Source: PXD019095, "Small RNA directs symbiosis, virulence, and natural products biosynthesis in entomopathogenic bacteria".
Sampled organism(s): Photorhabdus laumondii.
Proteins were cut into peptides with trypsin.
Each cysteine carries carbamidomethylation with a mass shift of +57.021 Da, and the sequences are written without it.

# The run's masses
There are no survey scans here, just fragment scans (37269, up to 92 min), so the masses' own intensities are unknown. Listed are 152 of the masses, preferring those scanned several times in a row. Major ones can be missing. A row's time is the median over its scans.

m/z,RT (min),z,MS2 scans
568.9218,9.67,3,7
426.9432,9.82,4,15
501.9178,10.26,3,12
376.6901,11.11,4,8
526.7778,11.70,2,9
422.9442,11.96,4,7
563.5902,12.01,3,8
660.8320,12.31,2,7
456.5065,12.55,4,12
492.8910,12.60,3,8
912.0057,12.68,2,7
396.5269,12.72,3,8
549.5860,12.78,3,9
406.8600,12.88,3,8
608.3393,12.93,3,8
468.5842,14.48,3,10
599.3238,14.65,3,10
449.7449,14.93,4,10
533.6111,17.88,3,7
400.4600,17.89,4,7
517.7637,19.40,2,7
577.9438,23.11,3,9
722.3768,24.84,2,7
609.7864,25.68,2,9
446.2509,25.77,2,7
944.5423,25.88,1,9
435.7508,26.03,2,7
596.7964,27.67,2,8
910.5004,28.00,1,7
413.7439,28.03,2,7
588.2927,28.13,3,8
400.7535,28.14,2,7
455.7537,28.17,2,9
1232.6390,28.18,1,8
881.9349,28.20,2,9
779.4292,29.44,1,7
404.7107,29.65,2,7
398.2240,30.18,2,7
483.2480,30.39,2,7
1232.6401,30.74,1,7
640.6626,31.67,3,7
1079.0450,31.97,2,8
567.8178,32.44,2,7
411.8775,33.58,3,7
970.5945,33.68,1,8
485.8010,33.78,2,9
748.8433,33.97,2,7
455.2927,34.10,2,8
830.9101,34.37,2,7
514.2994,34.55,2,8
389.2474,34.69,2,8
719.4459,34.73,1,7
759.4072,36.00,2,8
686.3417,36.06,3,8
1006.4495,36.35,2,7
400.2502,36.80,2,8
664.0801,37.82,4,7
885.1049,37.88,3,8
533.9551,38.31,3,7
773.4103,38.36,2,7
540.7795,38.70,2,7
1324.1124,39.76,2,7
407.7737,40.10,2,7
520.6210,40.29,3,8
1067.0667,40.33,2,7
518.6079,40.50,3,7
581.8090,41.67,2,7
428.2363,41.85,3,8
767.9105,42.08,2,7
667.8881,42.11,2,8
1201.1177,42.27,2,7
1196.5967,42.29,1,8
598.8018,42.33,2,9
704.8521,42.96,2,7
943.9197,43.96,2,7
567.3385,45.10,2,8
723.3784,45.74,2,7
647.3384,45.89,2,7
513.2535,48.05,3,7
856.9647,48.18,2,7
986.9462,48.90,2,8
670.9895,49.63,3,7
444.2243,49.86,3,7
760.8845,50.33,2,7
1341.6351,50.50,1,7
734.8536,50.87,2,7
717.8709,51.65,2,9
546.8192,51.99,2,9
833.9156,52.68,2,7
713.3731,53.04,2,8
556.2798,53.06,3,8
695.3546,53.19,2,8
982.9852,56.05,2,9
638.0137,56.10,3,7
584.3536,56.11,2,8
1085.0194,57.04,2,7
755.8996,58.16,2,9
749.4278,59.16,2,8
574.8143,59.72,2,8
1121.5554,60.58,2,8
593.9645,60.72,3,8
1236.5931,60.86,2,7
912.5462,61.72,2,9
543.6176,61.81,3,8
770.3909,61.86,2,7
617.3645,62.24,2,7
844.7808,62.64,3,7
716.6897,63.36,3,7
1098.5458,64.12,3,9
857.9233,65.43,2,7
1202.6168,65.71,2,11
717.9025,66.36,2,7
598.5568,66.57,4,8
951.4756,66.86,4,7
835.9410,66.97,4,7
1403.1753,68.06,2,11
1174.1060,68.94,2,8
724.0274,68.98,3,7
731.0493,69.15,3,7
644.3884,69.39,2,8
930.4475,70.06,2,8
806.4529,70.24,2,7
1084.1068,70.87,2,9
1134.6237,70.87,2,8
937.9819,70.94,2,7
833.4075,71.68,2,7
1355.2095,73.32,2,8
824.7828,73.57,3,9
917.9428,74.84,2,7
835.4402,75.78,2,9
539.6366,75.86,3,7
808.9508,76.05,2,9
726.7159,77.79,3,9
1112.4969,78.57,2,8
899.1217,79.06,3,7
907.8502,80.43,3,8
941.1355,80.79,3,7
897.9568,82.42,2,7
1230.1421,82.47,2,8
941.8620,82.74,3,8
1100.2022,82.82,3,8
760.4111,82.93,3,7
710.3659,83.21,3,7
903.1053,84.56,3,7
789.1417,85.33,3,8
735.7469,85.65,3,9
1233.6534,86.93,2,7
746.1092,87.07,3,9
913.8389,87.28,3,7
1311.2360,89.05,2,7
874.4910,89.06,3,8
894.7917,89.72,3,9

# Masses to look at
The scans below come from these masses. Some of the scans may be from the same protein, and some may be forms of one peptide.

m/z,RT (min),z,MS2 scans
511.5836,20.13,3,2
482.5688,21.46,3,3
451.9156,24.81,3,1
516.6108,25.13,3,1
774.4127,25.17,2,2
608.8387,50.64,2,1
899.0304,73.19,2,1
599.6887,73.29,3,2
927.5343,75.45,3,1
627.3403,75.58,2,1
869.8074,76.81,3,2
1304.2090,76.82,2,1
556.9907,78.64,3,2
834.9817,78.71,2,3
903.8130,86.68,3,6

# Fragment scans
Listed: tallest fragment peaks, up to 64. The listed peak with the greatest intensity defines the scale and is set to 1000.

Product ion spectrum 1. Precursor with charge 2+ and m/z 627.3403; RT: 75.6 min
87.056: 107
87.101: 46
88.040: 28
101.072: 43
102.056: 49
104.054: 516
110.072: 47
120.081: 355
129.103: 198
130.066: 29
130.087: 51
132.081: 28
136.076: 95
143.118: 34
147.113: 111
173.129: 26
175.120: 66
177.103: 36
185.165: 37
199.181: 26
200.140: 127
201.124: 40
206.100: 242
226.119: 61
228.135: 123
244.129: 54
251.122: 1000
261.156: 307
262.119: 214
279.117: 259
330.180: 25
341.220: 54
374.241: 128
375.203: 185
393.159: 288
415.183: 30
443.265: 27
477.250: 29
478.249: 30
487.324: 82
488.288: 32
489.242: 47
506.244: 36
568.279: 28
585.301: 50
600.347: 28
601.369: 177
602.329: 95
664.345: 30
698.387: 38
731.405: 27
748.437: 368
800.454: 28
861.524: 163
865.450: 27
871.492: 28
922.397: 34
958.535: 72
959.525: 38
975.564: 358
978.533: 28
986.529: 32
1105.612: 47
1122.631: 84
Leading candidate: MFNLFNLLNK 99%
From: Ion-translocating oxidoreductase complex subunit C (rsxC, A0A6L9JG64)
Explained peaks:
imm N	87.056
imm M	104.054
imm F	120.081
y1-H2O	129.103
y1-NH3	130.087
y1	147.113
internal NL-CO	200.140
internal NL	228.135
y2-NH3	244.129
a2	251.122
y2	261.156
internal FN	262.119
b2	279.117
internal NLL	341.220
y3	374.241
internal FNL	375.203
b3	393.159
a4	478.249
y4	487.324
y8²⁺	488.288
internal NLFN	489.242
b4	506.244
y5	601.369
y6-NH3	731.405
y6	748.437
y7	861.524
y8-NH3	958.535
y8-NH3 isotope	959.525
y8	975.564
y9-NH3	1105.612
y9	1122.631

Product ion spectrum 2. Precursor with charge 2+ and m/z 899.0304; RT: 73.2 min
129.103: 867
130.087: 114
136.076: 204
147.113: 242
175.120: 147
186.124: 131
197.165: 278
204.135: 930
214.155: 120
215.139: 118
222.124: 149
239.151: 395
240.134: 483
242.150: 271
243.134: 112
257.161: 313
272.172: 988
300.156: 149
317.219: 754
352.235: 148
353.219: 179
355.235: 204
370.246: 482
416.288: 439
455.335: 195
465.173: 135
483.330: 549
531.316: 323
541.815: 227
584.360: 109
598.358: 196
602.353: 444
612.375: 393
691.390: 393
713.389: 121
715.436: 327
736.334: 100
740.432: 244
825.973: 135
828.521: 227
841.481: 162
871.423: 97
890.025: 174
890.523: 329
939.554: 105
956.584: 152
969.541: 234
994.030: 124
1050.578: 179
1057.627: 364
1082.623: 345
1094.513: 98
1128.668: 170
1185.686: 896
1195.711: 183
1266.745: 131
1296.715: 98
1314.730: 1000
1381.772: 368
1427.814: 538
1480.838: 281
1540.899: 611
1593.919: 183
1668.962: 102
Leading candidate: KQLIEGATQLLADVLGK 99%
From: Tautomerase (GPY51_08065, A0A6L9JLR6)
Explained peaks:
y1-H2O	129.103
y1-NH3	130.087
y1	147.113
y2-H2O	186.124
y2	204.135
internal QL-CO	214.155
internal IE-CO	215.139
b2-H2O	239.151
b2-NH3	240.134
internal QL	242.150
internal IE	243.134
b2	257.161
internal IEG	300.156
y3	317.219
b3-H2O	352.235
b3-NH3	353.219
internal QLI	355.235
b3	370.246
y4	416.288
a4	455.335
b4	483.330
y5	531.316
b10²⁺	541.815
b11²⁺	598.358
y6	602.353
b5	612.375
b13²⁺	691.390
y7	715.436
b7	740.432
b16²⁺	825.973
y8	828.521
b8	841.481
precursor-H2O²⁺	890.025
precursor-NH3²⁺	890.523
y9-NH3	939.554
y9	956.584
b9	969.541
y10	1057.627
b10	1082.623
y11	1128.668
y12	1185.686
b11	1195.711
b12	1266.745
y13-H2O	1296.715
y13	1314.730
b13	1381.772
y14	1427.814
b14	1480.838
y15	1540.899
b15	1593.919
y16	1668.962

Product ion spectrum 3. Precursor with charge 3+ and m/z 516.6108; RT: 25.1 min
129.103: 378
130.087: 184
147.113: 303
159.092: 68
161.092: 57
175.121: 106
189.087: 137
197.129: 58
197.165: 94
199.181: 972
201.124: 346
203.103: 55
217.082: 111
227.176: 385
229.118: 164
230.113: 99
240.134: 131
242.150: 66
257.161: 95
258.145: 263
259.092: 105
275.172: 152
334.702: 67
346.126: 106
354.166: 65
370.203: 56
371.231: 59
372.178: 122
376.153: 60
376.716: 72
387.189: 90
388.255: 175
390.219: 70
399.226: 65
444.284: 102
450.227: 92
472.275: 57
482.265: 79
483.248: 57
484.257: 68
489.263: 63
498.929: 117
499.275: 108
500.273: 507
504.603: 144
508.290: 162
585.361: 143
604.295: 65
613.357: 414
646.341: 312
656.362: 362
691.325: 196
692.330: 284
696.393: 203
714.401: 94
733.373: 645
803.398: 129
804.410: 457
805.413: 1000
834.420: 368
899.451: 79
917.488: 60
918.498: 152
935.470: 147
Leading candidate: KEELLTTSEELQK 99%
From: Transcription termination factor Rho (rho, A0A6L9JM28)
Explained peaks:
y1-H2O	129.103
y1-NH3	130.087
y1	147.113
b2-H2O	240.134
y2-H2O	257.161
b2	258.145
y2	275.172
internal SEE	346.126
internal EEL-H2O	354.166
y3-NH3	371.231
internal EEL	372.178
b3	387.189
y3	388.255
b7-H2O²⁺	399.226
a4	472.275
b4-H2O	482.265
b4-NH3	483.248
b4	500.273
a5	585.361
b5	613.357
y5	646.341
b6-H2O	696.393
b6	714.401
y6	733.373
y7	834.420
y8	935.470
Looks chimeric with: IILSDENVK [z=2] - b2 227.176, y4 489.263, y5 604.295, y6 691.325, y7 804.410, y8 917.488

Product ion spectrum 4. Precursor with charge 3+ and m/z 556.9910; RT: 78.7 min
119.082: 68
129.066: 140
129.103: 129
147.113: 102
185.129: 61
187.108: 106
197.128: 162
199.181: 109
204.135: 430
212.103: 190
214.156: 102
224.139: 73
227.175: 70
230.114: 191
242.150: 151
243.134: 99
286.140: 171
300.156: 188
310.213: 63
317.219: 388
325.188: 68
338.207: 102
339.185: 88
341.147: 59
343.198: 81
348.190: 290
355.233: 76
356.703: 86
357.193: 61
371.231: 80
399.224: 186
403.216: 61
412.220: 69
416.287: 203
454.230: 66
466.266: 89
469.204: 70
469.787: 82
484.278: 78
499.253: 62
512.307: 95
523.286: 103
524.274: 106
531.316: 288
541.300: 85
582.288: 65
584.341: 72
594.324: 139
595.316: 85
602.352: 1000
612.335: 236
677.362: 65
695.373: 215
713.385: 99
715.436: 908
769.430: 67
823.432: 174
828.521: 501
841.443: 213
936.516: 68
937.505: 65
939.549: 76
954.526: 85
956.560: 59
Against scan 2, this peptide measures about 128.10 Da lighter. Shared peaks include that scan's y1, y2, y3, y4, y5, y6, y7 and y8. Moved by the same mass: scan 2's b3 to 242.150 (b2 here), b4 to 355.233 (b3 here), b5 to 484.278 (b4 here), b7 to 612.335 (b6 here), b8 to 713.385 (b7 here).
Leading candidate: QLIEGATQLLADVLGK 99%
From: Tautomerase (GPY51_08065, A0A6L9JLR6)
Explained peaks:
internal GA	129.066
y1-H2O	129.103
y1	147.113
internal LA	185.129
y2-NH3	187.108
internal LI-CO	199.181
y2	204.135
internal TQ-H2O	212.103
a2	214.156
b2-H2O	224.139
internal LI	227.175
internal TQ	230.114
b2	242.150
internal IE	243.134
internal ADV	286.140
internal IEG	300.156
y3	317.219
internal TQL-H2O	325.188
b3-NH3	338.207
internal TQL	343.198
b3	355.233
internal LADV	399.224
y4	416.287
b4-H2O	466.266
y9-H2O²⁺	469.787
b4	484.278
b5-H2O	523.286
b5-NH3	524.274
y5	531.316
b5	541.300
y6-H2O	584.341
b6-H2O	594.324
y6	602.352
b6	612.335
b7-H2O	695.373
b7	713.385
y7	715.436
b8-H2O	823.432
y8	828.521
b8	841.443
b9-H2O	936.516
b9-NH3	937.505
y9-NH3	939.549
b9	954.526

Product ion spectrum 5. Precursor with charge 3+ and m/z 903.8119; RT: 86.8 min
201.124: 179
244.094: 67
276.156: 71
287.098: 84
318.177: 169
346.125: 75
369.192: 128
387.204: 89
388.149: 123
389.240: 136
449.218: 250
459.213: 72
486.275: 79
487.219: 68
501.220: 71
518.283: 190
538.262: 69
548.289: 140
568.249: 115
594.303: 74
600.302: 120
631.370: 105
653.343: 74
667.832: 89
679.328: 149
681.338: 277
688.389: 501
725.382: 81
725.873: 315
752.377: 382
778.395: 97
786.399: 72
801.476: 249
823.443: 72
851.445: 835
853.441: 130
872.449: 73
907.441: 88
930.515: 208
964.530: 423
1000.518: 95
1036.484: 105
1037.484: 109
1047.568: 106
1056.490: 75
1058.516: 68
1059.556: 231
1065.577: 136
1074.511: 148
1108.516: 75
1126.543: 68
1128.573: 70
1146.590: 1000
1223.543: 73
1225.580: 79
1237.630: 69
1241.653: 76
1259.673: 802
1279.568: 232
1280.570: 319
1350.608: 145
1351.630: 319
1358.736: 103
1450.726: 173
Leading candidate: no confident match

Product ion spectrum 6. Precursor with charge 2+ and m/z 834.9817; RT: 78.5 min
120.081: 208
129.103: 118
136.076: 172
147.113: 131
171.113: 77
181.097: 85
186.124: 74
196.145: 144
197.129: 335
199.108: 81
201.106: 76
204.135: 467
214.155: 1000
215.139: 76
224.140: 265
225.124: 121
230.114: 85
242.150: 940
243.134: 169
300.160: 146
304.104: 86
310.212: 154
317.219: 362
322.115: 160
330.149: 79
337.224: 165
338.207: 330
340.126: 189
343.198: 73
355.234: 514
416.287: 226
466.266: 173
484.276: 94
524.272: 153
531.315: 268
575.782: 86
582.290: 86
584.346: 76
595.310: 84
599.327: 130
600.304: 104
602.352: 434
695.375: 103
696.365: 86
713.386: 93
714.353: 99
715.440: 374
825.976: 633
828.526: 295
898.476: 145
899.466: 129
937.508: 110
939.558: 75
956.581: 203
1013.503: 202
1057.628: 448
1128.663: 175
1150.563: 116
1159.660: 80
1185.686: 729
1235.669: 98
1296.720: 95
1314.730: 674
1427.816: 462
The same neutral mass as scan 4, at another charge and at about the same time. The peaks in common include that scan's y1, y2, y3, y4, y5, y6, y7 and y8.
Leading candidate: QLIEGATQLLADVLGK 99%
From: Tautomerase (GPY51_08065, A0A6L9JLR6)
Explained peaks:
y1-H2O	129.103
y1	147.113
internal LG	171.113
y2-H2O	186.124
y2	204.135
a2	214.155
internal IE-CO	215.139
b2-H2O	224.140
b2-NH3	225.124
internal TQ	230.114
b2	242.150
internal IE	243.134
internal IEG	300.160
y3	317.219
b3-H2O	337.224
b3-NH3	338.207
internal TQL	343.198
b3	355.234
y4	416.287
b4-H2O	466.266
b4	484.276
b5-NH3	524.272
y5	531.315
y6-H2O	584.346
b6-NH3	595.310
y6	602.352
b7-H2O	695.375
b7-NH3	696.365
b7	713.386
y7	715.440
precursor-H2O²⁺	825.976
y8	828.526
b9-NH3	937.508
y9-NH3	939.558
y9	956.581
y10	1057.628
y11	1128.663
y12	1185.686
b12-H2O	1235.669
y13-H2O	1296.720
y13	1314.730
y14	1427.816

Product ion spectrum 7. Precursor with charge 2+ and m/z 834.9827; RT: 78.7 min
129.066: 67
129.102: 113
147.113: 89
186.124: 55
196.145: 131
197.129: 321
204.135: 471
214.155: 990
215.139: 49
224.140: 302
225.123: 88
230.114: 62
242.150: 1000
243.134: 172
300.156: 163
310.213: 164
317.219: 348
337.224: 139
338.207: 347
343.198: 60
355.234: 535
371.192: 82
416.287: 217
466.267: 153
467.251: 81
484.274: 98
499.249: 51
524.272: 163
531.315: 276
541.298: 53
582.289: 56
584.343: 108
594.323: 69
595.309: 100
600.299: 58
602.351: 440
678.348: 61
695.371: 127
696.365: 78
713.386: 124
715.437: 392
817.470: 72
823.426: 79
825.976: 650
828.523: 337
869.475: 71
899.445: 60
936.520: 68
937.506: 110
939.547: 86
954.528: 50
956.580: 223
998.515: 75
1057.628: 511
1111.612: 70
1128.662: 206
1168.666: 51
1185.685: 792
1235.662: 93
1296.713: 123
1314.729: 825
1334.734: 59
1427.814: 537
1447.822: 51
The same neutral mass as scan 4, in a different charge state and at about the same time. Shared peaks include that scan's y1, y2, y3, y4, y5, y6, y7 and y8.
Leading candidate: QLIEGATQLLADVLGK 99%
From: Tautomerase (GPY51_08065, A0A6L9JLR6)
Explained peaks:
internal GA	129.066
y1-H2O	129.102
y1	147.113
y2-H2O	186.124
y2	204.135
a2	214.155
internal IE-CO	215.139
b2-H2O	224.140
b2-NH3	225.123
internal TQ	230.114
b2	242.150
internal IE	243.134
internal IEG	300.156
y3	317.219
b3-H2O	337.224
b3-NH3	338.207
internal TQL	343.198
b3	355.234
internal IEGA	371.192
y4	416.287
b4-H2O	466.267
b4-NH3	467.251
b4	484.274
b5-NH3	524.272
y5	531.315
b5	541.298
y6-H2O	584.343
b6-H2O	594.323
b6-NH3	595.309
y6	602.351
b7-H2O	695.371
b7-H2O isotope	696.365
b7	713.386
y7	715.437
b8-H2O	823.426
precursor-H2O²⁺	825.976
y8	828.523
b9-H2O	936.520
b9-NH3	937.506
y9-NH3	939.547
b9	954.528
y9	956.580
y10	1057.628
y11	1128.662
y12-NH3	1168.666
y12	1185.685
b12-H2O	1235.662
y13-H2O	1296.713
y13	1314.729
b13-H2O	1334.734
y14	1427.814
b14-H2O	1447.822

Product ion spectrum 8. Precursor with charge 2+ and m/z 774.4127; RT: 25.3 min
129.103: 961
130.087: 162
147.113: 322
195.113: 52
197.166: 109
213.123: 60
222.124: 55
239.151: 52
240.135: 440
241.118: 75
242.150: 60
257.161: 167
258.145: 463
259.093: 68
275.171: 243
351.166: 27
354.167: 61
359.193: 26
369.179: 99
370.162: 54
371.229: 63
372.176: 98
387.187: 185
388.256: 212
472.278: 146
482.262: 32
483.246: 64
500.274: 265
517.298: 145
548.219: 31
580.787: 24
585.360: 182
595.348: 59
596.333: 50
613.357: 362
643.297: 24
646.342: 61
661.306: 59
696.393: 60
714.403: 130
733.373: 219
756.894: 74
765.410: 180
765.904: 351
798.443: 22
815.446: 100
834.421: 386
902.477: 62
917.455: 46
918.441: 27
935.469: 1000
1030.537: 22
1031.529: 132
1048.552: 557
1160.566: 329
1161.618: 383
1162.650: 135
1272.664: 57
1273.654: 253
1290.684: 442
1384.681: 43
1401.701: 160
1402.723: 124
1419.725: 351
The same neutral mass as scan 3, at another charge and at about the same time. Shared peaks include that scan's b6, y1, y2, y3, y5, y6, y7 and y8.
Leading candidate: KEELLTTSEELQK 99%
From: Transcription termination factor Rho (rho, A0A6L9JM28)
Explained peaks:
y1-H2O	129.103
y1-NH3	130.087
y1	147.113
b2-H2O	240.135
b2-NH3	241.118
internal LQ	242.150
y2-H2O	257.161
b2	258.145
internal EE	259.093
y2	275.171
internal EEL-H2O	354.167
a3	359.193
b3-H2O	369.179
b3-NH3	370.162
y3-NH3	371.229
internal EEL	372.176
b3	387.187
y3	388.256
a4	472.278
b4-H2O	482.262
b4-NH3	483.246
b4	500.274
y4	517.298
b10²⁺	580.787
a5	585.360
b5-H2O	595.348
b5-NH3	596.333
b5	613.357
y5	646.342
b6-H2O	696.393
b6	714.403
y6	733.373
precursor-H2O²⁺	765.410
precursor-NH3²⁺	765.904
b7	815.446
y7	834.421
b8	902.477
y8-H2O	917.455
y8-NH3	918.441
y8	935.469
y9-H2O	1030.537
b9	1031.529
y9	1048.552
b10	1160.566
y11-H2O	1272.664
b11	1273.654
y11	1290.684
b12-NH3	1384.681
b12	1401.701
b12 isotope	1402.723
y12	1419.725

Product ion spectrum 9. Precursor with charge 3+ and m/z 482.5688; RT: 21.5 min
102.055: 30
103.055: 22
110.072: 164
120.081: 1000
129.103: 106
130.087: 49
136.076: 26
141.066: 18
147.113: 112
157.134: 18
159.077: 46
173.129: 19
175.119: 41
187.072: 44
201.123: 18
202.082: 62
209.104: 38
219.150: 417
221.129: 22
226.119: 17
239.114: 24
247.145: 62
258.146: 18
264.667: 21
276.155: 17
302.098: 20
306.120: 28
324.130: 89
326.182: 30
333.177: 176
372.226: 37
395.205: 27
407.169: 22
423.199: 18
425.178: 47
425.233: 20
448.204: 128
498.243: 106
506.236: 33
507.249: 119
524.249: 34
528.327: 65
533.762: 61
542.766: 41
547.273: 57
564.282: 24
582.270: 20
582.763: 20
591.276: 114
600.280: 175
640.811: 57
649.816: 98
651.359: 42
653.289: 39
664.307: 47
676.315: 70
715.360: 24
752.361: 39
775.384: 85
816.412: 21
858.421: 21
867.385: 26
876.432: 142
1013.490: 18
Leading candidate: not identified

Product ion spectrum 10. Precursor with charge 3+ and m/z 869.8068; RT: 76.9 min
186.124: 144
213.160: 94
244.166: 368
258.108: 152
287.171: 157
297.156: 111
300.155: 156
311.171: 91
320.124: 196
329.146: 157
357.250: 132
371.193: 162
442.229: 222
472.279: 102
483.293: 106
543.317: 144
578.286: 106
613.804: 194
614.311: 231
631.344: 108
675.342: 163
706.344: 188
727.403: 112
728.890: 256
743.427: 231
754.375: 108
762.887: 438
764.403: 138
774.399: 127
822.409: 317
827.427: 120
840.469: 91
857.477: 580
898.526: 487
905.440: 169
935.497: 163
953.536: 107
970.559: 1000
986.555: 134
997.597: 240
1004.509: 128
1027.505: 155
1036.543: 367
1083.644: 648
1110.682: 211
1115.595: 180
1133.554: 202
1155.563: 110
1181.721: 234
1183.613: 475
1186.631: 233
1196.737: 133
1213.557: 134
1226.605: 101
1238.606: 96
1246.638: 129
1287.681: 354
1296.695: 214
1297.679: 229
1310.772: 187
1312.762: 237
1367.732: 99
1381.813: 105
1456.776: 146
Leading candidate: TGKPVNTEAEQAANLIINSLADLPK 99%
From: D-glycero-beta-D-manno-heptose-1,7-bisphosphate 7-phosphatase (gmhB1, Q7N8M1)
Explained peaks:
internal GK	186.124
y2	244.166
internal EQ	258.108
b3	287.171
internal LAD	300.155
internal PVN	311.171
internal AEQ	329.146
y3	357.250
y4	472.279
b5	483.293
y5	543.317
b11²⁺	578.286
b12²⁺	613.804
b12²⁺ isotope	614.311
b14²⁺	706.344
y7	743.427
b15-NH3²⁺	754.375
b15²⁺	762.887
b8	827.427
y8	857.477
y9-NH3	953.536
y9	970.559
b10	1027.505
y10	1083.644
b11	1155.563
y11	1196.737
b12	1226.605
y12	1310.772
y13	1381.813

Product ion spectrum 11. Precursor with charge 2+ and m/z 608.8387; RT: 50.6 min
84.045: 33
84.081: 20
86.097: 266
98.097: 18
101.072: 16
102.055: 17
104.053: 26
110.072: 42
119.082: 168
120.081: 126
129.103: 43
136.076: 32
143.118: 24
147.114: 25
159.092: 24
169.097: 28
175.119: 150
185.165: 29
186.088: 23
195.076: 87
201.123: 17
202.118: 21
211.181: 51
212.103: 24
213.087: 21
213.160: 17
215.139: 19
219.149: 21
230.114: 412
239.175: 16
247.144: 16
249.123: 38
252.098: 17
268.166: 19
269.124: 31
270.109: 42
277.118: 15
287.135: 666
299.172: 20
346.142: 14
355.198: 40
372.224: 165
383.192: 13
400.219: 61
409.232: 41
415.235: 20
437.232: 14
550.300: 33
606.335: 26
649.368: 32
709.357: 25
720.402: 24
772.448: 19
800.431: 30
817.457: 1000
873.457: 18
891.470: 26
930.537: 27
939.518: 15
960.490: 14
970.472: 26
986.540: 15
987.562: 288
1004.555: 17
Leading candidate: TQGIPAVFLDR 99%
From: D-glycero-beta-D-manno-heptose-1,7-bisphosphate 7-phosphatase (gmhB1, Q7N8M1)
Explained peaks:
imm Q-NH3	84.045
imm L/I	86.097
imm Q	101.072
imm F	120.081
internal PA	169.097
y1	175.119
internal QG	186.088
a2	202.118
b2-H2O	212.103
b2-NH3	213.087
internal VF-CO	219.149
b2	230.114
internal VF	247.144
internal GIP	268.166
b3-H2O	269.124
b3-NH3	270.109
b3	287.135
internal QGI	299.172
a4	372.224
b4-NH3	383.192
b4	400.219
y7²⁺	409.232
internal PAVF	415.235
y4	550.300
y5	649.368
y6	720.402
y7-NH3	800.431
y7	817.457
y8	930.537
y9	987.562

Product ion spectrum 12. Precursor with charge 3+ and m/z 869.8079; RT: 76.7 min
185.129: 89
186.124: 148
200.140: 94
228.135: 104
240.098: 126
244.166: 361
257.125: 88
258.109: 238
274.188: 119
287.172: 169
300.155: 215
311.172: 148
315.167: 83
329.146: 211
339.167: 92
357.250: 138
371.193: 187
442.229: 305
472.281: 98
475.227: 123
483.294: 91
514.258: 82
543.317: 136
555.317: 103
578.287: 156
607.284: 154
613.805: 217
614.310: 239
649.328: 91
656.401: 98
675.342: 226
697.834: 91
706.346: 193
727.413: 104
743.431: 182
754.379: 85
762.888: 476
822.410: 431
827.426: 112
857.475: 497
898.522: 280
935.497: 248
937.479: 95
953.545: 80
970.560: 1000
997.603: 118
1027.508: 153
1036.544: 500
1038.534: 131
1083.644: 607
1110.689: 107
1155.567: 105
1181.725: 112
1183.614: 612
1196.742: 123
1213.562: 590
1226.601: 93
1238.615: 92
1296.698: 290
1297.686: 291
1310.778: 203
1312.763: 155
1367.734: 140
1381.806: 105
The same precursor as scan 10 and at about the same time. Shared peaks include scan 10's y4, y5, y7, y8, y9, y10, y12 and y13.
Leading candidate: TGKPVNTEAEQAANLIINSLADLPK 99%
From: D-glycero-beta-D-manno-heptose-1,7-bisphosphate 7-phosphatase (gmhB1, Q7N8M1)
Explained peaks:
internal LA	185.129
internal GK	186.124
internal NL-CO	200.140
internal NL	228.135
internal EQ-H2O	240.098
y2	244.166
internal AAN	257.125
internal EQ	258.109
b3	287.172
internal LAD	300.155
internal PVN	311.172
internal VNT	315.167
internal AEQ	329.146
y3	357.250
y4	472.281
b5	483.294
b10²⁺	514.258
y5	543.317
b11²⁺	578.287
b12²⁺	613.805
b12²⁺ isotope	614.310
b13²⁺	649.328
y6	656.401
b14-NH3²⁺	697.834
b14²⁺	706.346
y7	743.431
b15-NH3²⁺	754.379
b15²⁺	762.888
b8	827.426
y8	857.475
y9	970.560
b10	1027.508
y10	1083.644
b11	1155.567
b12	1226.601
y12	1310.778
y13	1381.806

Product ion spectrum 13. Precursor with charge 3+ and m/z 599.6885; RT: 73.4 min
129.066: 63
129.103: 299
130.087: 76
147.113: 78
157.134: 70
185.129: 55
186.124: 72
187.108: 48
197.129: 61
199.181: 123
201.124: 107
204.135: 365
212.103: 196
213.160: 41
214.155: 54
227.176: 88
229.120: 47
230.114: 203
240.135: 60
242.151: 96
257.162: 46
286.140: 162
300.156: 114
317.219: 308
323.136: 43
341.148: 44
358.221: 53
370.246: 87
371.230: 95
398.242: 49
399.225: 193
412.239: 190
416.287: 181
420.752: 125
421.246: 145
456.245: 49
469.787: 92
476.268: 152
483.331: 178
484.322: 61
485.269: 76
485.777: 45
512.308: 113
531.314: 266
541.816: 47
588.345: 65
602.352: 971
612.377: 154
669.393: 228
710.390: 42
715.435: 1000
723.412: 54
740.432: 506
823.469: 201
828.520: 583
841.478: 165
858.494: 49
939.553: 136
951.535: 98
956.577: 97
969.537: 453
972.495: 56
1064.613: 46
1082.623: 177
The same neutral mass as scan 2, at another charge and at about the same time. The peaks in common include scan 2's y2, y3, y4, y5, y6, y7, y8 and y9.
Leading candidate: KQLIEGATQLLADVLGK 99%
From: Tautomerase (GPY51_08065, A0A6L9JLR6)
Explained peaks:
internal GA	129.066
y1-H2O	129.103
y1-NH3	130.087
y1	147.113
internal LA-CO	157.134
internal LA	185.129
y2-H2O	186.124
y2-NH3	187.108
internal LI-CO	199.181
y2	204.135
internal TQ-H2O	212.103
internal VL	213.160
internal QL-CO	214.155
internal LI	227.176
internal TQ	230.114
b2-NH3	240.135
internal QL	242.151
b2	257.162
internal ADV	286.140
internal IEG	300.156
y3	317.219
y7²⁺	358.221
b3	370.246
internal LADV	399.225
b8-H2O²⁺	412.239
y4	416.287
b8²⁺	421.246
y9-H2O²⁺	469.787
b9-H2O²⁺	476.268
b4	483.331
b9²⁺	485.269
b9²⁺ isotope	485.777
y5	531.314
b10²⁺	541.816
y6	602.352
b5	612.377
b6	669.393
y7	715.435
b7-NH3	723.412
b7	740.432
b8-H2O	823.469
y8	828.520
b8	841.478
y9-NH3	939.553
b9-H2O	951.535
y9	956.577
b9	969.537
b10-H2O	1064.613
b10	1082.623

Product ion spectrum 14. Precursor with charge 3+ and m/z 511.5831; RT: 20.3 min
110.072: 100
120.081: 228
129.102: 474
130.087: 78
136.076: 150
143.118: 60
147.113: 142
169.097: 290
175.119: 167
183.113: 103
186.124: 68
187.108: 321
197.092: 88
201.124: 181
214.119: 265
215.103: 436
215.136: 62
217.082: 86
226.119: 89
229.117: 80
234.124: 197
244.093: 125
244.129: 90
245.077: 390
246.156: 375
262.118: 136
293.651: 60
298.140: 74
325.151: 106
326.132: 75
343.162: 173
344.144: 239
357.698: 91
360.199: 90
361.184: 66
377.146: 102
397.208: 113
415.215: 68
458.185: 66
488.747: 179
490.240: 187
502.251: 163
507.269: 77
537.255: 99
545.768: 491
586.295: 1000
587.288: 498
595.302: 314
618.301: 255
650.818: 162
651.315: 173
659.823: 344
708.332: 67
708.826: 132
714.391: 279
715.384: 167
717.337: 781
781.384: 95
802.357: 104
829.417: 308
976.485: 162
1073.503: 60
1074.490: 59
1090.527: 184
Leading candidate: VN[Deamidated]EVNFDKPENAR 90%
From: Transcription termination factor Rho (rho, A0A6L9JM28)
Explained peaks:
imm F	120.081
y1	175.119
internal VN-CO	186.124
a2	187.108
b2-H2O	197.092
internal EV-CO	201.124
internal VN	214.119
b2	215.103
internal N[Deamidated]E-CO	217.082
internal EV	229.117
internal NF-CO	234.124
internal EN	244.093
internal DK	244.129
internal N[Deamidated]E	245.077
y2	246.156
internal NF	262.118
y5²⁺	293.651
internal EVN-H2O	325.151
b3-H2O	326.132
internal EVN	343.162
b3	344.144
y6²⁺	357.698
y3	360.199
internal VNF	361.184
internal NFD	377.146
y10³⁺	397.208
y7²⁺	415.215
internal N[Deamidated]EVN	458.185
y8²⁺	488.747
y9-NH3²⁺	537.255
y9²⁺	545.768
y5	586.295
y10²⁺	595.302
y11-H2O²⁺	650.818
y11-NH3²⁺	651.315
y11²⁺	659.823
y12-H2O²⁺	708.332
y12-NH3²⁺	708.826
y6	714.391
y6 isotope	715.384
y12²⁺	717.337
y7	829.417
y8	976.485
y9-NH3	1073.503
y9-NH3 isotope	1074.490
y9	1090.527

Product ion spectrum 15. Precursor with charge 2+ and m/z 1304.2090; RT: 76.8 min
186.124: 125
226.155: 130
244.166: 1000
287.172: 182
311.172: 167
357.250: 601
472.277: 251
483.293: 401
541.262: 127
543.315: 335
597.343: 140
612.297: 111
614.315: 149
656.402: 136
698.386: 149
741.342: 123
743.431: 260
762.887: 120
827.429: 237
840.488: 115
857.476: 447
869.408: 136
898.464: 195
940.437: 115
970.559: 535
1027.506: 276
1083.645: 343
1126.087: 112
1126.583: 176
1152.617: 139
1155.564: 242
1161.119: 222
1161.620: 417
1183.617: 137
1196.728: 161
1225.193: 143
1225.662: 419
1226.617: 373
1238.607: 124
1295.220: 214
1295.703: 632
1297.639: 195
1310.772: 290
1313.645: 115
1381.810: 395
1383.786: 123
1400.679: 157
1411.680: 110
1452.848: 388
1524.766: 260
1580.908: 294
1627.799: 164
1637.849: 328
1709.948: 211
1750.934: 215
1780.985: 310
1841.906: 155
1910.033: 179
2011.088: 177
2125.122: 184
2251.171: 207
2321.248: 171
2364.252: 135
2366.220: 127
Same neutral mass as scan 12, at another charge and at about the same time. The peaks in common include scan 12's y5, y6, y7, y8, y9, y10, y12 and y13.
Leading candidate: TGKPVNTEAEQAANLIINSLADLPK 99%
From: D-glycero-beta-D-manno-heptose-1,7-bisphosphate 7-phosphatase (gmhB1, Q7N8M1)
Explained peaks:
internal GK	186.124
y2-H2O	226.155
y2	244.166
b3	287.172
internal PVN	311.172
y3	357.250
y4	472.277
b5	483.293
internal PVNTE	541.262
y5	543.315
b6	597.343
internal PVNTEA	612.297
y6	656.402
b7	698.386
y7	743.431
b15²⁺	762.887
b8	827.429
y8	857.476
b9	898.464
y9	970.559
b10	1027.506
y10	1083.645
b22²⁺	1126.087
b22²⁺ isotope	1126.583
y22-NH3²⁺	1152.617
b11	1155.564
y22²⁺	1161.119
y22²⁺ isotope	1161.620
y11	1196.728
b12	1226.617
precursor-NH3²⁺	1295.703
b13	1297.639
y12	1310.772
y13	1381.810
b14	1411.680
y14	1452.848
b15	1524.766
y15	1580.908
b16	1637.849
y16	1709.948
b17	1750.934
y17	1780.985
y18	1910.033
y19	2011.088
y20	2125.122
b22	2251.171
y22	2321.248
b23	2364.252

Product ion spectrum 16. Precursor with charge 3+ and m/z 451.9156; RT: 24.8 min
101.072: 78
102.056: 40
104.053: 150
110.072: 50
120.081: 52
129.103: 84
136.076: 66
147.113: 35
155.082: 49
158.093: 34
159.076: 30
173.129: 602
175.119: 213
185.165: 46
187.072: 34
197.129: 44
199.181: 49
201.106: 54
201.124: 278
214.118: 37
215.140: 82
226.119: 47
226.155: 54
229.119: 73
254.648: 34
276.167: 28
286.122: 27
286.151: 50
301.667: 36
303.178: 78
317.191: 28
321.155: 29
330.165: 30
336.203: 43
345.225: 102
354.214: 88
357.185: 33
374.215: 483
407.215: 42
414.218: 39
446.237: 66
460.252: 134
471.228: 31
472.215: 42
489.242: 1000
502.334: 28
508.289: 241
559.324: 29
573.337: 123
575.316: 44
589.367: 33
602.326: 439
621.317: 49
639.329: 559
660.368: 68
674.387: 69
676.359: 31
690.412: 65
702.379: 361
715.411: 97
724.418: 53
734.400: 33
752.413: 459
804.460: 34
Leading candidate: KPQPGMLLDAQR 99%
From: D-glycero-beta-D-manno-heptose-1,7-bisphosphate 7-phosphatase (gmhB1, Q7N8M1)
Explained peaks:
imm Q	101.072
imm M	104.053
internal PG	155.082
y1-NH3	158.093
internal DA-CO	159.076
y1	175.119
internal DA	187.072
internal LD-CO	201.124
internal PQ	226.119
b2	226.155
internal LD	229.119
b5²⁺	254.648
internal PGM	286.122
y2-NH3	286.151
y5²⁺	301.667
y2	303.178
b3-H2O	336.203
b3	354.214
y3-NH3	357.185
y3	374.215
precursor-NH3³⁺	446.237
y4-H2O	471.228
y4-NH3	472.215
y4	489.242
b5	508.289
y5	602.326
b6-H2O	621.317
b6	639.329
y6	715.411
a7	724.418
b7-H2O	734.400
b7	752.413
Looks chimeric with: VNTSLLTR [z=2] - b2 214.118, y2 276.167, y4 502.334, y5 589.367, y6 690.412, y7 804.460

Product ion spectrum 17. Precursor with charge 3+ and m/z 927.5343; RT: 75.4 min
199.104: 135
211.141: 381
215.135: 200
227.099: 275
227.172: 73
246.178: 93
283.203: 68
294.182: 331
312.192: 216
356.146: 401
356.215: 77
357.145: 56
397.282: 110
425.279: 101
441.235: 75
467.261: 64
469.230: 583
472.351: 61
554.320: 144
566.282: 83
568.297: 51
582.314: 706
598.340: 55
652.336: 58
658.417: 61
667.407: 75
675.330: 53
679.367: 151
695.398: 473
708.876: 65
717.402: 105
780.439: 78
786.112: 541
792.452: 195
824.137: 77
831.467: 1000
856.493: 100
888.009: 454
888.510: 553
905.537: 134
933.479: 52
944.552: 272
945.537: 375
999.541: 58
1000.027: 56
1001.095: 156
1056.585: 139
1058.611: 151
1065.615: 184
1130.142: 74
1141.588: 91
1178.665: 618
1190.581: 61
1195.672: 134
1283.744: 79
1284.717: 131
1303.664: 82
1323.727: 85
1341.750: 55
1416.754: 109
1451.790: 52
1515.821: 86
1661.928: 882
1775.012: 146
Leading candidate: ITPLPEELIIPLQQHLGTEGELLVK 99%
From: Ion-translocating oxidoreductase complex subunit C (rsxC, A0A6L9JG64)
Explained peaks:
internal TP	199.104
internal PL	211.141
internal PE	227.099
internal LI	227.172
b3-H2O	294.182
b3	312.192
internal PEE	356.146
internal ELI	356.215
internal PEE isotope	357.145
a4	397.282
b4	425.279
internal PLQQ	467.261
internal LPEE	469.230
y4	472.351
internal PLPEE	566.282
internal PEELI	582.314
y11²⁺	598.340
y6	658.417
internal PLPEEL	679.367
internal PEELII	695.398
y13-H2O²⁺	717.402
y15²⁺	831.467
y16²⁺	888.009
y8	888.510
y17²⁺	944.552
y9	945.537
y18²⁺	1001.095
y10	1058.611
y19²⁺	1065.615
y20²⁺	1130.142
y21²⁺	1178.665
y11	1195.672
y23²⁺	1283.744
y12	1323.727
y13	1451.790
y15	1661.928
y16	1775.012

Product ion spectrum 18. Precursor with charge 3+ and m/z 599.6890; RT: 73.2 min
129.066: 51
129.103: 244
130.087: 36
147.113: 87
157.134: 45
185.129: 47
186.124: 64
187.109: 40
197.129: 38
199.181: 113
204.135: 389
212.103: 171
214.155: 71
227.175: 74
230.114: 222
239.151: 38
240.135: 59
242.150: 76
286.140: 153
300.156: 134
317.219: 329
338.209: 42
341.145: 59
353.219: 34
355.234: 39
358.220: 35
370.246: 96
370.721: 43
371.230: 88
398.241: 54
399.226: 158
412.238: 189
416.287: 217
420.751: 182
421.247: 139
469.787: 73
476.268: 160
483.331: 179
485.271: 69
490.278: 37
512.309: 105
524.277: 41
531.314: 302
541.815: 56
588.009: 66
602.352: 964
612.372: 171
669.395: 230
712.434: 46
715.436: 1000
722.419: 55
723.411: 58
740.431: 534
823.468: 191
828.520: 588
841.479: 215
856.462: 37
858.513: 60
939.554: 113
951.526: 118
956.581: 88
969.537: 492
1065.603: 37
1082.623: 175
The same neutral mass as scan 2, in a different charge state and at about the same time. The peaks in common include scan 2's y2, y3, y4, y5, y6, y7, y8 and y9.
Leading candidate: KQLIEGATQLLADVLGK 99%
From: Tautomerase (GPY51_08065, A0A6L9JLR6)
Explained peaks:
internal GA	129.066
y1-H2O	129.103
y1-NH3	130.087
y1	147.113
internal LA-CO	157.134
internal LA	185.129
y2-H2O	186.124
y2-NH3	187.109
internal LI-CO	199.181
y2	204.135
internal TQ-H2O	212.103
internal QL-CO	214.155
internal LI	227.175
internal TQ	230.114
b2-H2O	239.151
b2-NH3	240.135
internal QL	242.150
internal ADV	286.140
internal IEG	300.156
y3	317.219
b3-NH3	353.219
internal QLI	355.234
y7²⁺	358.220
b3	370.246
b7²⁺	370.721
internal LADV	399.226
b8-H2O²⁺	412.238
y4	416.287
b8²⁺	421.247
y9-H2O²⁺	469.787
b9-H2O²⁺	476.268
b4	483.331
b9²⁺	485.271
y5	531.314
b10²⁺	541.815
y6	602.352
b5	612.372
b6	669.395
a7	712.434
y7	715.436
b7-H2O	722.419
b7-NH3	723.411
b7	740.431
b8-H2O	823.468
y8	828.520
b8	841.479
y9-NH3	939.554
b9-H2O	951.526
y9	956.581
b9	969.537
b10-NH3	1065.603
b10	1082.623

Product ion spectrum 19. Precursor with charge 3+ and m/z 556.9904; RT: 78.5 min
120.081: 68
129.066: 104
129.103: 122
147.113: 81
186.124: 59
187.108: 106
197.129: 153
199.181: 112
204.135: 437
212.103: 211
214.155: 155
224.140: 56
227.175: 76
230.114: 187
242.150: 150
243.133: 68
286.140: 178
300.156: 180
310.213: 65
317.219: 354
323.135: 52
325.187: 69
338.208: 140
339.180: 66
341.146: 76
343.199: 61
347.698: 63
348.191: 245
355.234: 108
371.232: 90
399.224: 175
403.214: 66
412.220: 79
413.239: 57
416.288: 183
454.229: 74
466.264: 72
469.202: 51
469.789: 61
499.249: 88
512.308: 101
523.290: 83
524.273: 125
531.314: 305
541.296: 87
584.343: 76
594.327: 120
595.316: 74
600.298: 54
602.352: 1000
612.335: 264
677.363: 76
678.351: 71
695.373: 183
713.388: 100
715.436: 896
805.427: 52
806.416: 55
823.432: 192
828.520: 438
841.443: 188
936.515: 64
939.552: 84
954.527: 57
The same neutral mass as scan 6, in a different charge state and at about the same time. The peaks in common include scan 6's y1, y2, y3, y4, y5, y6, y7 and y8.
Leading candidate: QLIEGATQLLADVLGK 99%
From: Tautomerase (GPY51_08065, A0A6L9JLR6)
Explained peaks:
internal GA	129.066
y1-H2O	129.103
y1	147.113
y2-H2O	186.124
y2-NH3	187.108
internal LI-CO	199.181
y2	204.135
internal TQ-H2O	212.103
a2	214.155
b2-H2O	224.140
internal LI	227.175
internal TQ	230.114
b2	242.150
internal IE	243.133
internal ADV	286.140
internal IEG	300.156
y3	317.219
internal TQL-H2O	325.187
b3-NH3	338.208
internal TQL	343.199
b3	355.234
internal LADV	399.224
internal LIEG	413.239
y4	416.288
b4-H2O	466.264
y9-H2O²⁺	469.789
b5-H2O	523.290
b5-NH3	524.273
y5	531.314
b5	541.296
y6-H2O	584.343
b6-H2O	594.327
y6	602.352
b6	612.335
b7-H2O	695.373
b7	713.388
y7	715.436
b8-H2O	823.432
y8	828.520
b8	841.443
b9-H2O	936.515
y9-NH3	939.552
b9	954.527

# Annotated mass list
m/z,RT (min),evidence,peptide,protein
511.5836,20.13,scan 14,VN[Deamidated]EVNFDKPENAR,rho
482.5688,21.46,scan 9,unknown,-
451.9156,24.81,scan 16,KPQPGMLLDAQR,gmhB1
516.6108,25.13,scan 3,KEELLTTSEELQK,rho
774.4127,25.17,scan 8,KEELLTTSEELQK,rho
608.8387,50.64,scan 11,TQGIPAVFLDR,gmhB1
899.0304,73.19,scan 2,KQLIEGATQLLADVLGK,Tautomerase (A0A6L9JLR6)
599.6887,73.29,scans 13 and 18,KQLIEGATQLLADVLGK,Tautomerase (A0A6L9JLR6)
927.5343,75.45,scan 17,ITPLPEELIIPLQQHLGTEGELLVK,rsxC
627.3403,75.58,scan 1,MFNLFNLLNK,rsxC
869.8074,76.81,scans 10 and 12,TGKPVNTEAEQAANLIINSLADLPK,gmhB1
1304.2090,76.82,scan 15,TGKPVNTEAEQAANLIINSLADLPK,gmhB1
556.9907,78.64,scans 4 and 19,QLIEGATQLLADVLGK,Tautomerase (A0A6L9JLR6)
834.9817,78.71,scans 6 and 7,QLIEGATQLLADVLGK,Tautomerase (A0A6L9JLR6)
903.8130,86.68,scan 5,unknown,-

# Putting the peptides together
- Scans 1 and 17: 2 peptides of Ion-translocating oxidoreductase complex subunit C (rsxC, A0A6L9JG64). These scans cover residues 1-10 and 36-60 of its 852 residues.
- Scans 2, 4, 6, 7, 13, 18 and 19: 2 peptides of Tautomerase (GPY51_08065, A0A6L9JLR6). These scans cover residues 19-35 of its 68 residues.
- Scans 3, 8 and 14: 2 peptides of Transcription termination factor Rho (rho, A0A6L9JM28). These scans cover residues 116-128 and 367-379 of its 419 residues.
- Scans 10, 11, 12, 15 and 16: 3 peptides of D-glycero-beta-D-manno-heptose-1,7-bisphosphate 7-phosphatase (gmhB1, Q7N8M1). These scans cover residues 2-12, 111-122 and 157-181 of its 188 residues.